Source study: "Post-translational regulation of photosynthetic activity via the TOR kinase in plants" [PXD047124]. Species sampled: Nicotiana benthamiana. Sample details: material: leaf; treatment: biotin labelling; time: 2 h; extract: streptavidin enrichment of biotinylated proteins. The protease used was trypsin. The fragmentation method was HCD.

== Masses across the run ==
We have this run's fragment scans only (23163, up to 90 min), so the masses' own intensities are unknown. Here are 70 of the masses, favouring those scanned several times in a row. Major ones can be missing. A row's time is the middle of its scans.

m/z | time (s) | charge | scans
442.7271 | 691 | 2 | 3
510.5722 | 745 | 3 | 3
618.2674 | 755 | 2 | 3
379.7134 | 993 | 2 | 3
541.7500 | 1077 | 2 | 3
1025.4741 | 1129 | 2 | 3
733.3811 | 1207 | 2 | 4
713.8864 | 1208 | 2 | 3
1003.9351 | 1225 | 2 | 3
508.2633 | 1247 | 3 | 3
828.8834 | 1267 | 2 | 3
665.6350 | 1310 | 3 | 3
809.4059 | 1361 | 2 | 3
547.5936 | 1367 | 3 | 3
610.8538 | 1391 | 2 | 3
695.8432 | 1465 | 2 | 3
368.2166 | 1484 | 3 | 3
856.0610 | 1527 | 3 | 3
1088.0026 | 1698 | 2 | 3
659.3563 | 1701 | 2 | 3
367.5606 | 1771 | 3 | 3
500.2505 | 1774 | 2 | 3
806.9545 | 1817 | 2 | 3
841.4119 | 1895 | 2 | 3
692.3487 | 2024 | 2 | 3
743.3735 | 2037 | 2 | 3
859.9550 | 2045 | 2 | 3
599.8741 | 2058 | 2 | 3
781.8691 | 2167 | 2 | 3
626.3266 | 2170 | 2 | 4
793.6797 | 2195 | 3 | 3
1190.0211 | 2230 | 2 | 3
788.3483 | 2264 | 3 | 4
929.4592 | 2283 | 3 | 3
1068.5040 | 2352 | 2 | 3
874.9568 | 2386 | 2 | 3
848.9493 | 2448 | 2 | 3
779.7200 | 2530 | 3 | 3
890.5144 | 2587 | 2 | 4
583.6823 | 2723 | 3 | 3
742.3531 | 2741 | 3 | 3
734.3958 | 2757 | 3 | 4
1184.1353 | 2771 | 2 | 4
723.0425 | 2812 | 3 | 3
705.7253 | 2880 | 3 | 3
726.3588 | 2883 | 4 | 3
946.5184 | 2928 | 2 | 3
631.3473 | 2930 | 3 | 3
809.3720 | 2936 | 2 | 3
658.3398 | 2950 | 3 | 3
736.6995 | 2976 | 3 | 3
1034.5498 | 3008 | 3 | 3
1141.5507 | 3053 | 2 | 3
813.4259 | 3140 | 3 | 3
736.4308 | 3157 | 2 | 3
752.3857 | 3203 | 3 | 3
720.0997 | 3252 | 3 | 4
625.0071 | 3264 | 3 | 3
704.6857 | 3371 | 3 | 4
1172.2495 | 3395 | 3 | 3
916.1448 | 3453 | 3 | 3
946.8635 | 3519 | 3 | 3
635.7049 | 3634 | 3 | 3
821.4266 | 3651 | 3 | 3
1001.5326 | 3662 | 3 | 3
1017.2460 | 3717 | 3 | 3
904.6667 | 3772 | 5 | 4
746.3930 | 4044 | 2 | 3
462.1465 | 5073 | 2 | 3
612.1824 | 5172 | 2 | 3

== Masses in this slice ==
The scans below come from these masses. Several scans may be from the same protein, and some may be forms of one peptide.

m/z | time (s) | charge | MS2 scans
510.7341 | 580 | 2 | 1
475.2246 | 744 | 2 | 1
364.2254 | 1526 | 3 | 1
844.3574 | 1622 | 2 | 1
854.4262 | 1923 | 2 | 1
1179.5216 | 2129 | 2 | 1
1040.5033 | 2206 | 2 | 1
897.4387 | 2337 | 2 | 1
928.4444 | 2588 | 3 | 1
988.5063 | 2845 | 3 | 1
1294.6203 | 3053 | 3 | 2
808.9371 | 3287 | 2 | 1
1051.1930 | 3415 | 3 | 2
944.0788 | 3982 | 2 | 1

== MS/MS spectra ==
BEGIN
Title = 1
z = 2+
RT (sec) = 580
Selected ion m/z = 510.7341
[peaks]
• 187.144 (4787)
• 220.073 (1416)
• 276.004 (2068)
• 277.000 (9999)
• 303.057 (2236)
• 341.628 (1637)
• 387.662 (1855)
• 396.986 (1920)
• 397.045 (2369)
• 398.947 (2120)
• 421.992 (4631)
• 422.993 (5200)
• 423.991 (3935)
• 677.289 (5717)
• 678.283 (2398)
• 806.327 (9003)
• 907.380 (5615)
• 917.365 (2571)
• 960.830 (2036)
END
Annotated peaks:
* 677.289 = y6
* 806.327 = y7 +E
* 907.380 = y8 +T
* 187.144 = a2
ID: LTENDDASR
Certainty: probable

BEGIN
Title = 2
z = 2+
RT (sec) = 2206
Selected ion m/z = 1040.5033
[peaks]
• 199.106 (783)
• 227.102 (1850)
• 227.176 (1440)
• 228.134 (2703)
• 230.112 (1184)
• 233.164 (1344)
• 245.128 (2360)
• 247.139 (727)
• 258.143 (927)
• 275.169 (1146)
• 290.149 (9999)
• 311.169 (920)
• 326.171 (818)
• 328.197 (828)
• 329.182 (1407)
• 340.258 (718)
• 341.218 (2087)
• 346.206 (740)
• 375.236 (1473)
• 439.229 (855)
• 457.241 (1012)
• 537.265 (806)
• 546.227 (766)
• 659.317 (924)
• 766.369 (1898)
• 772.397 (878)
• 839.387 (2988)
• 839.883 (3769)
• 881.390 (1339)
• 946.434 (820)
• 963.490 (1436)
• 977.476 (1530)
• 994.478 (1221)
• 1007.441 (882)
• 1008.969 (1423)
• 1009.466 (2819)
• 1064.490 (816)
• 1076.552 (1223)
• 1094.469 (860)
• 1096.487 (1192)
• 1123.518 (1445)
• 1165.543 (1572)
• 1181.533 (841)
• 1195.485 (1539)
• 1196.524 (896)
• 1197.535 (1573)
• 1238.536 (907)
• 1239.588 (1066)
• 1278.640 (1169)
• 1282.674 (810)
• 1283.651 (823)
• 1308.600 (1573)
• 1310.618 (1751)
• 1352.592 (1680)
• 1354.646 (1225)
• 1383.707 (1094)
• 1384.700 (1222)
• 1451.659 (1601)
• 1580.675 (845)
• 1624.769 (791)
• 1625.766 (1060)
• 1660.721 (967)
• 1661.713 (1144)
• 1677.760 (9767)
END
Annotated peaks:
* 537.265 = y4
* 766.369 = y6 +TQ
* 881.390 = y7 +D
* 994.478 = y8 +L
* 1123.518 = y9 +E
* 1352.592 = y11 +ND
* 1451.659 = y12 +V
* 1677.760 = y14 +PE
* 839.387 = y14 2+
* 290.149 = b3 +AAF
* 258.143 = y2-H2O
* 1660.721 = y14-NH3
* 326.171 = internal PEV
* 839.883 = y14 2+ iso1
* 1661.713 = y14-NH3 iso1
ID: AAFIPEVNDELDTQNFEK
Certainty: probable

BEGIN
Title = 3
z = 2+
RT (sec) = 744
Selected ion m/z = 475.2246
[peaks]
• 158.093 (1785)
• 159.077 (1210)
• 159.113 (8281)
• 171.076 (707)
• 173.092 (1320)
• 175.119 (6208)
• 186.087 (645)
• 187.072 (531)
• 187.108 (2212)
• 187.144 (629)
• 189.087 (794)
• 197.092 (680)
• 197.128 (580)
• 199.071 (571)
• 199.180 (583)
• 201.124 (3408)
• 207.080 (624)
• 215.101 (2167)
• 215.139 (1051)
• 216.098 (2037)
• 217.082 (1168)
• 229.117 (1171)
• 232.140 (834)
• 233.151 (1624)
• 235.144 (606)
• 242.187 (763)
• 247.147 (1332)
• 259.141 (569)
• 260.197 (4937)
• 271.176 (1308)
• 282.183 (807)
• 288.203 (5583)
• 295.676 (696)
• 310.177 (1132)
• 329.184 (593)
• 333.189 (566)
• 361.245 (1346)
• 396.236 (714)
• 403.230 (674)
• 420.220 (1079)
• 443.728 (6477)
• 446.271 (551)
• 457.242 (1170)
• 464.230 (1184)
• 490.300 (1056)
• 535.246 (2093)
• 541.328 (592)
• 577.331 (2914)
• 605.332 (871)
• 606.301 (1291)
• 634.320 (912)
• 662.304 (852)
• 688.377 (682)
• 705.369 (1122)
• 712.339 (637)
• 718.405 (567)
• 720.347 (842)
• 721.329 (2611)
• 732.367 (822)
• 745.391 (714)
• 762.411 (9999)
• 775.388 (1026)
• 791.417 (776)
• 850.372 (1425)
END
Annotated peaks:
* 175.119 = y1 +R
* 232.140 = y2 +G
* 446.271 = y4 +TL
* 606.301 = y5 +C[+57.0215]
* 721.329 = y6 +D
* 850.372 = y7 +E
* 229.117 = b2 +VE
* 158.093 = y1-NH3
* 201.124 = a2
ID: VEDC[+57.0215]TLGR
Certainty: confident

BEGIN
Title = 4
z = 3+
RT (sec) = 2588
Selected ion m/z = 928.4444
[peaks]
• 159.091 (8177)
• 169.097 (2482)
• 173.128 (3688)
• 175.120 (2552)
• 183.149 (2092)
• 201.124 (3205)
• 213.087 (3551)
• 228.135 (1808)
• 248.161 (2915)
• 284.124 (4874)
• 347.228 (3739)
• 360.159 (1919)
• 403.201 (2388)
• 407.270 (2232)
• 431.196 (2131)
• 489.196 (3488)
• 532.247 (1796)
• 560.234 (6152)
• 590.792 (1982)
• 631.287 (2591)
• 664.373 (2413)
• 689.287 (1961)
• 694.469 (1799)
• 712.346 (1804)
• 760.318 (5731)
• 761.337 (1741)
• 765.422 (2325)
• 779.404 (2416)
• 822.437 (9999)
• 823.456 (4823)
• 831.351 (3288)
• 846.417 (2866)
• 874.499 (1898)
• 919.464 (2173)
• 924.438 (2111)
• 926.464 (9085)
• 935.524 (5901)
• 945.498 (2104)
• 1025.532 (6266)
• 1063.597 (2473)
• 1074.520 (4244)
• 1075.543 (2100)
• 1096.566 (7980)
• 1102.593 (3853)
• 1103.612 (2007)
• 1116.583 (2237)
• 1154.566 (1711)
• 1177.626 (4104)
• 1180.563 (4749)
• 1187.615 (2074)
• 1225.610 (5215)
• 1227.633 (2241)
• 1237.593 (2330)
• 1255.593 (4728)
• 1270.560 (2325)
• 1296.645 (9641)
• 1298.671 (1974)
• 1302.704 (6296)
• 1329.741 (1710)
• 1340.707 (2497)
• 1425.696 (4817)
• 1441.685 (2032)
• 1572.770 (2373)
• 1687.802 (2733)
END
Annotated peaks:
* 175.120 = y1 +R
* 1180.563 = y10
* 590.792 = y10 2+
* 846.417 = b7
* 1074.520 = b9 +VE
* 1187.615 = b10 +L
ID: RELDGFQVELQ[+0.9840]ATDPTEM[+15.9949]GLDVFR
Certainty: possible
Competing matches: RELDGFQVELQATDPTEM[+15.9949]GLDVFR via the M+1 peak, unlikely
The extra dalton could be deamidation or an isotope peak.

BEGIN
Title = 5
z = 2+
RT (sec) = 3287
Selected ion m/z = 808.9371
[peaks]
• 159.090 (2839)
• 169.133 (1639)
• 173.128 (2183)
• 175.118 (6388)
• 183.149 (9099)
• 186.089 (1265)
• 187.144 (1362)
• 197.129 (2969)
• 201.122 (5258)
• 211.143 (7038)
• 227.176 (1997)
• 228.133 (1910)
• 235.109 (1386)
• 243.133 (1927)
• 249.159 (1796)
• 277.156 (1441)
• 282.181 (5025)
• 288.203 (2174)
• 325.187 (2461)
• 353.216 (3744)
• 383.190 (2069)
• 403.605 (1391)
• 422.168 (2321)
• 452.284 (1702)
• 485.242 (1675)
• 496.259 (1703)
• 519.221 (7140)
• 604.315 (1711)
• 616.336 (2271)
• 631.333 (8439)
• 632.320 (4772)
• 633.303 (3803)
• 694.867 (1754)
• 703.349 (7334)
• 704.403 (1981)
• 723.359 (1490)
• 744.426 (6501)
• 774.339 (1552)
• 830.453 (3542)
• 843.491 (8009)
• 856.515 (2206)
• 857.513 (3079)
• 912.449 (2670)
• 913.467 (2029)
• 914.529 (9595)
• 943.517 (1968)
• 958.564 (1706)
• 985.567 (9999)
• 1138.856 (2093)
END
Annotated peaks:
* 631.333 = y6
* 744.426 = y7 +I
* 843.491 = y8 +V
* 914.529 = y9 +A
* 985.567 = y10 +A
* 422.168 = b3 +[-17.0265]-QYF
* 519.221 = b4 +P
* 632.320 = b5 +L
* 703.349 = b6 +A
* 604.315 = a5
* 282.181 = internal PLA
* 353.216 = internal PLAA
* 452.284 = internal PLAAV
ID: [-17.0265]-QYFPLAAVIGQDAIK
Certainty: confident

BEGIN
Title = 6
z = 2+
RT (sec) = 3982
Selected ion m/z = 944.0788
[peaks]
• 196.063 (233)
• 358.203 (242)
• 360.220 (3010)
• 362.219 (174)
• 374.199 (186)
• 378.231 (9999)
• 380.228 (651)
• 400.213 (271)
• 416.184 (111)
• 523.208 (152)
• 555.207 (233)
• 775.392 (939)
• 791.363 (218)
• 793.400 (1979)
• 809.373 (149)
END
Annotated peaks: none made
ID: no reliable match

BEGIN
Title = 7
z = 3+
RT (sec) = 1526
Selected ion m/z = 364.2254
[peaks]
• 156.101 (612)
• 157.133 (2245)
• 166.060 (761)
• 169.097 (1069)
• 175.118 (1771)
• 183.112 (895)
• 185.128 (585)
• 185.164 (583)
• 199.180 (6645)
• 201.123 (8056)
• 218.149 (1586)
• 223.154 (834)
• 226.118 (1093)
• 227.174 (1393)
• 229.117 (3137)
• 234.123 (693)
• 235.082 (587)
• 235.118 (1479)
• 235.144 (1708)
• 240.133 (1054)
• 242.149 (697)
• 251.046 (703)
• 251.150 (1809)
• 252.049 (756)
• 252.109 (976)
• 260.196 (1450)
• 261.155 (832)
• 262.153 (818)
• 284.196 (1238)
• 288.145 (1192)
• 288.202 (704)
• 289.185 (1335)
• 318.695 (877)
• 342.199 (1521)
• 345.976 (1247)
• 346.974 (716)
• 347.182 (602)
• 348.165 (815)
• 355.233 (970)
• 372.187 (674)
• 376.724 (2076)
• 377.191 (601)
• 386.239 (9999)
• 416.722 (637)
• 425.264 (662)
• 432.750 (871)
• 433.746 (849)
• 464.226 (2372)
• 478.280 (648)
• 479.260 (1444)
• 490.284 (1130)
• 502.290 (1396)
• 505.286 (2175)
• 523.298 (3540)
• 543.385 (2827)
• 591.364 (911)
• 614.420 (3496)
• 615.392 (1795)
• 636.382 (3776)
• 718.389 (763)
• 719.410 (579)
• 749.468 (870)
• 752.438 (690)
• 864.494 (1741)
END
Annotated peaks:
* 218.149 = y2 +AK
* 289.185 = y3 +A
* 386.239 = y4 +P
* 523.298 = y5 +H
* 262.153 = y5 2+
* 636.382 = y6 +I
* 318.695 = y6 2+
* 749.468 = y7 +I
* 864.494 = y8 +D
* 432.750 = y8 2+
* 227.174 = b2 +LL
* 342.199 = b3 +D
* 201.123 = y2-NH3
* 199.180 = a2
* 169.097 = internal PA
* 223.154 = internal IH-CO
* 229.117 = internal LD
* 235.118 = internal HP
* 240.133 = internal PAA
* 251.150 = internal IH
* 377.191 = internal HPAA
* 479.260 = internal DIIH
ID: LLDIIHPAAK
Certainty: confident
Probable second peptide in the scan: LAGLILK (2+, m/z 364.26): b2 185.128, b3 242.149, y2 260.196, b4 355.233, y5 543.385, y6 614.420

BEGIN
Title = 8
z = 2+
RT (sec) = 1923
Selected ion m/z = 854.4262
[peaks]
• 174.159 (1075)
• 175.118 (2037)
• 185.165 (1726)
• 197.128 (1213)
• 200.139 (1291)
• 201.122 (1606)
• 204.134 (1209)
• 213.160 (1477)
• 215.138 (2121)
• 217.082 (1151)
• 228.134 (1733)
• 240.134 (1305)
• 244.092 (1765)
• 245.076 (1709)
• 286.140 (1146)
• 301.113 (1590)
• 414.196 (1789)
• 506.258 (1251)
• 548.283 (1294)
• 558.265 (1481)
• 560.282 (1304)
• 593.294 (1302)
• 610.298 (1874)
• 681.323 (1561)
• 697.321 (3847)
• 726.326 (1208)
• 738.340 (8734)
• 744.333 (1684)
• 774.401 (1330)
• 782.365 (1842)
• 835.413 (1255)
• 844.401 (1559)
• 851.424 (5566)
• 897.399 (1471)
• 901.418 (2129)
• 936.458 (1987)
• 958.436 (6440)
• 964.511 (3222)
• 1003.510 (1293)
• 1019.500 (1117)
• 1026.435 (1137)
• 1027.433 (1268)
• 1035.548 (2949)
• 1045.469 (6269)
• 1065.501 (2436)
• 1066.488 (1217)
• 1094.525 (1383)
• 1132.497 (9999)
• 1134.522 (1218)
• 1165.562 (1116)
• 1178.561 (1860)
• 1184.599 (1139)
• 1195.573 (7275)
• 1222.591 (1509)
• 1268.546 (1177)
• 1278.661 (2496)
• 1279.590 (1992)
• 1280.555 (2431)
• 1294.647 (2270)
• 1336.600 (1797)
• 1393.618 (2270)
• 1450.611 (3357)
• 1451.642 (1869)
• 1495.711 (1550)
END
Annotated peaks:
* 681.323 = y7
* 738.340 = y8 +G
* 851.424 = y9 +I
* 964.511 = y10 +L
* 1035.548 = y11 +A
* 1195.573 = y12 +C[+57.0215]
* 1294.647 = y13 +V
* 286.140 = b3 +IGD
* 414.196 = b4 +Q
* 744.333 = b7 +VC[+57.0215]A
* 1178.561 = y12-NH3
* 726.326 = b7-H2O
* 228.134 = internal IGG
* 301.113 = internal GDQ
ID: IGDQVC[+57.0215]ALIGGGGYAEK
Certainty: confident

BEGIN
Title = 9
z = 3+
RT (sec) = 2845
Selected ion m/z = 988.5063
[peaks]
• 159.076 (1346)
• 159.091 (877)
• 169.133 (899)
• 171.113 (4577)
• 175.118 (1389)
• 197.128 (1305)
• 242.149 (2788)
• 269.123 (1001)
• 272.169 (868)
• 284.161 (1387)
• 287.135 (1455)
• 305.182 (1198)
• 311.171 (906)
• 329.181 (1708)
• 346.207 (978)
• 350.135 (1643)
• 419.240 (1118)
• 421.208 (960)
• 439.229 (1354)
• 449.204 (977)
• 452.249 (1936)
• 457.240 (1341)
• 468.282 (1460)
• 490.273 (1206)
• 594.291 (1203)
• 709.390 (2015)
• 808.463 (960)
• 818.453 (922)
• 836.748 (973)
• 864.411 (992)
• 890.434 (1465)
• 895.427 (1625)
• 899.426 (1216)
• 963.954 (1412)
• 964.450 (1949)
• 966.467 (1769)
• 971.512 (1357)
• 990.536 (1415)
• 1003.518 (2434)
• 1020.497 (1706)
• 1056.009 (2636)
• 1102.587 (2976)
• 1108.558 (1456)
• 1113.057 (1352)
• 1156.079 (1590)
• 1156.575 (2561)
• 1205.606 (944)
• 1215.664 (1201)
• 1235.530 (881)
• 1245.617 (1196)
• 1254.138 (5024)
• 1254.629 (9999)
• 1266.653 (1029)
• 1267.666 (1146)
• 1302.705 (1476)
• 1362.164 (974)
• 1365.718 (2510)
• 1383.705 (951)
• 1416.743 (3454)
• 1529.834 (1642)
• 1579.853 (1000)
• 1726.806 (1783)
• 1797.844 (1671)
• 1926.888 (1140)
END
Annotated peaks:
* 305.182 = y3 +TGK
* 452.249 = y4 +F
* 709.390 = y7 +SGI
* 808.463 = y8 +V
* 971.512 = y9 +Y
* 1108.558 = y10 +H
* 1383.705 = y12 +FQ
* 1726.806 = y16
* 1797.844 = y17 +A
* 899.426 = y17 2+
* 1926.888 = y18 +E
* 963.954 = y18 2+
* 1020.497 = y19 2+ +I
* 1056.009 = y20 2+ +A
* 1156.079 = y22 2+ +SI
* 1205.606 = y23 2+ +V
* 1254.138 = y24 2+ +P
* 171.113 = b2 +AV
* 242.149 = b3 +A
* 329.181 = b4 +S
* 457.240 = b5 +Q
* 1365.718 = y12-H2O
* 890.434 = y17-H2O 2+
* 1245.617 = y24-NH3 2+
* 311.171 = b4-H2O
* 439.229 = b5-H2O
* 159.076 = internal AS
* 169.133 = internal PV-CO
* 197.128 = internal PV
* 269.123 = internal ASQ-H2O
* 284.161 = internal PVS
* 287.135 = internal ASQ
* 468.282 = internal PVSIA
* 964.450 = y18 2+ iso1
* 1156.575 = y22 2+ iso1
* 1254.629 = y24 2+ iso1
ID: AVASQPVSIAIEAGGNDFQHYVSGIFTGK
Certainty: confident

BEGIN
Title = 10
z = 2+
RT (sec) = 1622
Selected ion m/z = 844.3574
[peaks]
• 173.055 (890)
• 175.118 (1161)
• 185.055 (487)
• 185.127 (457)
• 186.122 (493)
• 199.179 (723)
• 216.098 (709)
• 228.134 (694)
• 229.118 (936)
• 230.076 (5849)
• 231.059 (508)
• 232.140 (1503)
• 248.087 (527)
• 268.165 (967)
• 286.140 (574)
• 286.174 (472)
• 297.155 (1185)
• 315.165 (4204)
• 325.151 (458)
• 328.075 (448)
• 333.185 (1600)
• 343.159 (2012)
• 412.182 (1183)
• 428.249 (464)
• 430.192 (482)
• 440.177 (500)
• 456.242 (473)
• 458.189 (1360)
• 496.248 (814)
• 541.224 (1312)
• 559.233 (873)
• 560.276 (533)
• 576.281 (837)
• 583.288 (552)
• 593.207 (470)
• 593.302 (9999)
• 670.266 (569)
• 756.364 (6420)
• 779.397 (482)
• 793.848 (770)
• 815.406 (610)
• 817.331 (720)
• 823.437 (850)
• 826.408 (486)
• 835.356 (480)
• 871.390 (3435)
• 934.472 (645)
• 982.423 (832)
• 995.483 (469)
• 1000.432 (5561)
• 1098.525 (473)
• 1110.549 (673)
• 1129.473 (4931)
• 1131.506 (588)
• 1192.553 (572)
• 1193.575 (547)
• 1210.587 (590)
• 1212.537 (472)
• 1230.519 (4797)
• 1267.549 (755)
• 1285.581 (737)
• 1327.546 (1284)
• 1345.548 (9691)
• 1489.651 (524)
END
Annotated peaks:
* 175.118 = y1 +R
* 232.140 = y2 +G
* 333.185 = y3 +T
* 496.248 = y4 +Y
* 593.302 = y5 +P
* 756.364 = y6 +Y
* 871.390 = y7 +D
* 1000.432 = y8 +E
* 1129.473 = y9 +E
* 1230.519 = y10 +T
* 1345.548 = y11 +D
* 173.055 = b2 +N[+0.9840]G
* 230.076 = b3 +G
* 343.159 = b4 +I
* 458.189 = b5 +D
* 559.233 = b6 +T
* 982.423 = y8-H2O
* 1327.546 = y11-H2O
* 325.151 = b4-H2O
* 440.177 = b5-H2O
* 541.224 = b6-H2O
* 670.266 = b7-H2O
* 315.165 = a4
* 430.192 = a5
* 835.356 = precursor-H2O 2+
* 228.134 = internal GGI
* 229.118 = internal ID
* 286.140 = internal GID
ID: N[+0.9840]GGIDTEEDYPYTGR
Certainty: confident

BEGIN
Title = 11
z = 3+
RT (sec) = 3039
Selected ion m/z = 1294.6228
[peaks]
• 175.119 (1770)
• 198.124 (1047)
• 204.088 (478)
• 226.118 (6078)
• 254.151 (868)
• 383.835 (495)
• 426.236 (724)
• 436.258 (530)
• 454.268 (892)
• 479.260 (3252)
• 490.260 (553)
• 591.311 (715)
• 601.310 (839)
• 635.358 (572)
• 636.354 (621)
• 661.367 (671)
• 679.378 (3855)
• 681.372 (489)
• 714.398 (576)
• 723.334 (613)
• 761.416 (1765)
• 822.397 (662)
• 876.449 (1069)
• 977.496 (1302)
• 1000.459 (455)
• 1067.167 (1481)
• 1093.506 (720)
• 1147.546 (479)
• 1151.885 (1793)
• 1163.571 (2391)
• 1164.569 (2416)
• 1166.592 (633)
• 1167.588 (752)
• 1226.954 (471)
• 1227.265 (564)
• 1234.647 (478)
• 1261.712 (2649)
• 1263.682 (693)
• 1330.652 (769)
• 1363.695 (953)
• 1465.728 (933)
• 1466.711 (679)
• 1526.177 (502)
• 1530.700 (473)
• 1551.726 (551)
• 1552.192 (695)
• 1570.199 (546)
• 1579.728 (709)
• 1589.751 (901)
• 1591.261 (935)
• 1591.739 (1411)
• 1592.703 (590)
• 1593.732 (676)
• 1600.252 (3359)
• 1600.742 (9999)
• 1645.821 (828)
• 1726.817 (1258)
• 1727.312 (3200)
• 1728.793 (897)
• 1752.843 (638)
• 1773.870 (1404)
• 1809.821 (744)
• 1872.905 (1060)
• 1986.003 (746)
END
Annotated peaks: none made
ID: none found

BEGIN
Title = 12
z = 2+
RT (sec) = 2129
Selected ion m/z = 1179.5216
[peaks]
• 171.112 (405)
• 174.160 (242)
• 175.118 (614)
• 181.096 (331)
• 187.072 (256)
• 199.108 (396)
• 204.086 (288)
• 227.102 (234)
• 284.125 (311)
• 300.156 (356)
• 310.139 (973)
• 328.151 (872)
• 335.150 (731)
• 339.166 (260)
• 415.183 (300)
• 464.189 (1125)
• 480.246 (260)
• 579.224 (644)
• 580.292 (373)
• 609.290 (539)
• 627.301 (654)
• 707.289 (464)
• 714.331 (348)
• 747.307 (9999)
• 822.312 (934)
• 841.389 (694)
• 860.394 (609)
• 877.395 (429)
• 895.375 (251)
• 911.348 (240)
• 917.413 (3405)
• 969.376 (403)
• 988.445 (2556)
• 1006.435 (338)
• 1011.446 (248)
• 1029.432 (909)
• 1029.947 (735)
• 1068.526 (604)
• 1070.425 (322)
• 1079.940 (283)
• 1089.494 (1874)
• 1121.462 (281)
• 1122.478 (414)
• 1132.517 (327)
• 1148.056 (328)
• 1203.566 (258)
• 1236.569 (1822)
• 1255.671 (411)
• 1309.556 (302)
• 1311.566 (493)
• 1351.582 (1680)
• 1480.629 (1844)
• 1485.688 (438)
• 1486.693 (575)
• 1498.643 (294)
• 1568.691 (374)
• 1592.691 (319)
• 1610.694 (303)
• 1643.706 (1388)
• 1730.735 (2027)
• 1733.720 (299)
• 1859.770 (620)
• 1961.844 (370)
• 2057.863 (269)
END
Annotated peaks:
* 175.118 = y1 +R
* 335.150 = y2 +C[+57.0215]
* 464.189 = y3 +E
* 579.224 = y4 +D
* 747.307 = y6 +PA
* 860.394 = y7 +L
* 917.413 = y8 +G
* 988.445 = y9 +A
* 1089.494 = y10 +T
* 1236.569 = y11 +F
* 1351.582 = y12 +D
* 1480.629 = y13 +E
* 1643.706 = y14 +Y
* 1730.735 = y15 +S
* 1859.770 = y16 +E
* 2057.863 = y18 +PT
* 1029.432 = y18 2+
* 1122.478 = y20 2+ +GE
* 171.112 = b2 +LG
* 300.156 = b3 +E
* 627.301 = b6 +PTE
* 714.331 = b7 +S
* 877.395 = b8 +Y
* 1006.435 = b9 +E
* 1121.462 = b10 +D
* 1610.694 = b15
* 480.246 = b5-H2O
* 609.290 = b6-H2O
* 1592.691 = b15-H2O
* 181.096 = internal PT-H2O
* 187.072 = internal GE
* 199.108 = internal PT
* 227.102 = internal EP
* 284.125 = internal GEP
* 310.139 = internal EPT-H2O
* 328.151 = internal EPT
* 415.183 = internal PTES
* 707.289 = internal PTESYE
ID: LGEPTESYEDFTAGLPADEC[+57.0215]R via the M+1 peak
Certainty: confident

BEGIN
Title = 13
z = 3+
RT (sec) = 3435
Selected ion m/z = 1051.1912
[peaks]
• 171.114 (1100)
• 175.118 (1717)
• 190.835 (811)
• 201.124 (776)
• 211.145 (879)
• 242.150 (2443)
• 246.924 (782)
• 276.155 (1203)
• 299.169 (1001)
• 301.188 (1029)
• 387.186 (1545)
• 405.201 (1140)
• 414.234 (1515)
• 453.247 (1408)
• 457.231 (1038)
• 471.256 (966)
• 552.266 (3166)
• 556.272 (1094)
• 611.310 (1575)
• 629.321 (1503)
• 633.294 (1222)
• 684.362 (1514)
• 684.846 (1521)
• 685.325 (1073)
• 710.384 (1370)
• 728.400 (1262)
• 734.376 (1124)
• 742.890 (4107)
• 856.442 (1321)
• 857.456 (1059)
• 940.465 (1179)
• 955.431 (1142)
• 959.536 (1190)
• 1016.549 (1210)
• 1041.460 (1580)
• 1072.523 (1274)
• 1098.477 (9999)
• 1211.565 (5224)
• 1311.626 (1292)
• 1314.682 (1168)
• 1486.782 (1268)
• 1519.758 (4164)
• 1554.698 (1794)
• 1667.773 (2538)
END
Annotated peaks:
* 276.155 = y2 +EK
* 405.201 = y3 +E
* 552.266 = y4 +F
* 1041.460 = y8
* 1098.477 = y9 +G
* 1211.565 = y10 +L
* 1554.698 = y13 +DEV
* 1667.773 = y14 +I
* 171.114 = b2 +VA
* 242.150 = b3 +A
* 414.234 = b5 +AT
* 471.256 = b6 +G
* 629.321 = b8 +GT
* 728.400 = b9 +V
* 856.442 = b10 +Q
* 387.186 = y3-H2O
* 453.247 = b6-H2O
* 611.310 = b8-H2O
* 710.384 = b9-H2O
* 940.465 = b11-NH3
* 201.124 = internal TV
* 457.231 = internal VIDE
ID: VAAATGGTVQTTVNNVIDEVLGSC[+57.0215]ELFEEK
Certainty: confident

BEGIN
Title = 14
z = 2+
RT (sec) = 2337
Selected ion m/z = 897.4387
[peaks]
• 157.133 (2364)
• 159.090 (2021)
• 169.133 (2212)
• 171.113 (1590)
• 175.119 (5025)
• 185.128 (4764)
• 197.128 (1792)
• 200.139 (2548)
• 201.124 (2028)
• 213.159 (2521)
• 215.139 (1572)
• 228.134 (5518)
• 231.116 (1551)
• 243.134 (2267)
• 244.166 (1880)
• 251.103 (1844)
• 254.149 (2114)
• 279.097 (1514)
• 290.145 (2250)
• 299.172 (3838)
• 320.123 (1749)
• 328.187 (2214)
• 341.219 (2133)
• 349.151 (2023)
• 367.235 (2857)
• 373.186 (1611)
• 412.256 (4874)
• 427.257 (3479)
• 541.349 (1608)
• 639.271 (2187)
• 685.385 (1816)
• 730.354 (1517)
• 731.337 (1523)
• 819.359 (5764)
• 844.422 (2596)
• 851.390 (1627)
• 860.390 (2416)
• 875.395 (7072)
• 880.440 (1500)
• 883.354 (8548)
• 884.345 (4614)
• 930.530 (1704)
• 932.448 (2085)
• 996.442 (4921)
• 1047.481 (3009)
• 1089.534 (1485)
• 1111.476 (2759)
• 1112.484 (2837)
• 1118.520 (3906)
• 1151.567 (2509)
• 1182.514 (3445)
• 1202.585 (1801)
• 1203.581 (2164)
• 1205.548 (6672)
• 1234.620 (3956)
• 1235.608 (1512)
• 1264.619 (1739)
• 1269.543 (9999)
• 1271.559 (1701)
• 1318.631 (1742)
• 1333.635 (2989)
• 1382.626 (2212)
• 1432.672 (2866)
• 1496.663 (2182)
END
Annotated peaks:
* 175.119 = y1 +R
* 290.145 = y2 +D
* 639.271 = y5 +SFD
* 883.354 = y7 +PM[+15.9949]
* 996.442 = y8 +L
* 1111.476 = y9 +D
* 1182.514 = y10 +A
* 1269.543 = y11 +S
* 1382.626 = y12 +L
* 1496.663 = y13 +N
* 185.128 = b2 +IA
* 412.256 = b4 +IN
* 819.359 = y7-CH4SO
* 932.448 = y8-CH4SO
* 1205.548 = y11-CH4SO
* 1318.631 = y12-CH4SO
* 1432.672 = y13-CH4SO
* 157.133 = a2
* 299.172 = internal AIN
* 341.219 = internal INL
* 1112.484 = y9 iso1
ID: IAINLSADLPM[+15.9949]SFDDR
Certainty: confident

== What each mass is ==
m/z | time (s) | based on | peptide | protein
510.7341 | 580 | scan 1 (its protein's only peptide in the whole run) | LTENDDASR | Chaperone protein ClpD, chloroplastic isoform X1 (A0A1U7Y0F0) (rests on one peptide)
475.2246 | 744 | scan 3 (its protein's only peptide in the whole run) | VEDC[+57.0215]TLGR | xanthine dehydrogenase (A0A1U7W5N1) (rests on one peptide)
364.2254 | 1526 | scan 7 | LLDIIHPAAK | T-complex protein 1 subunit eta (A0A1U7XG93)
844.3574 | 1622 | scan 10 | N[+0.9840]GGIDTEEDYPYTGR | Actinidain (A0A1S5WM37)
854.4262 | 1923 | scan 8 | IGDQVC[+57.0215]ALIGGGGYAEK | Quinone oxidoreductase PIG3 (A0A1S4DEZ2)
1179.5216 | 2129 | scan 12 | LGEPTESYEDFTAGLPADEC[+57.0215]R via the M+1 peak | Actin-depolymerizing factor 2 (A0A1U7Y2M7)
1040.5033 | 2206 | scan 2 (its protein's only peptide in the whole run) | AAFIPEVNDELDTQNFEK | non-specific serine/threonine protein kinase (A0A1U7VTR6) (rests on one peptide)
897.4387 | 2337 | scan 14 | IAINLSADLPM[+15.9949]SFDDR | CHLD
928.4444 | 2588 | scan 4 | RELDGFQVELQ[+0.9840]ATDPTEM[+15.9949]GLDVFR (only a guess) | Actin-depolymerizing factor 2 (A0A1U7Y2M7), if the peptide is right
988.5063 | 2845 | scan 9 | AVASQPVSIAIEAGGNDFQHYVSGIFTGK | Actinidain (A0A1S5WM37)
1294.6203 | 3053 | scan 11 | unknown | -
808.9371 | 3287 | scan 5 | [-17.0265]-QYFPLAAVIGQDAIK | CHLD
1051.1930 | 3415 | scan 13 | VAAATGGTVQTTVNNVIDEVLGSC[+57.0215]ELFEEK | T-complex protein 1 subunit eta (A0A1U7XG93)
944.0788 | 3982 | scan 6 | unknown | -

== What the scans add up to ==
- Scans 5 and 14: 2 peptides of Magnesium-chelatase subunit ChlD, chloroplastic (CHLD, O24133, Nicotiana tabacum). These scans cover residues 78-92 and 277-292 of its 758 residues.
- Scans 7 and 13: 2 peptides of T-complex protein 1 subunit eta (LOC104236456, A0A1U7XG93, Nicotiana sylvestris). These scans cover residues 71-80 and 325-354 of its 559 residues.
- Scans 9 and 10: 2 peptides of Actinidain (A0A1S5WM37, Nicotiana benthamiana). These scans cover residues 215-229 and 262-290 of its 465 residues.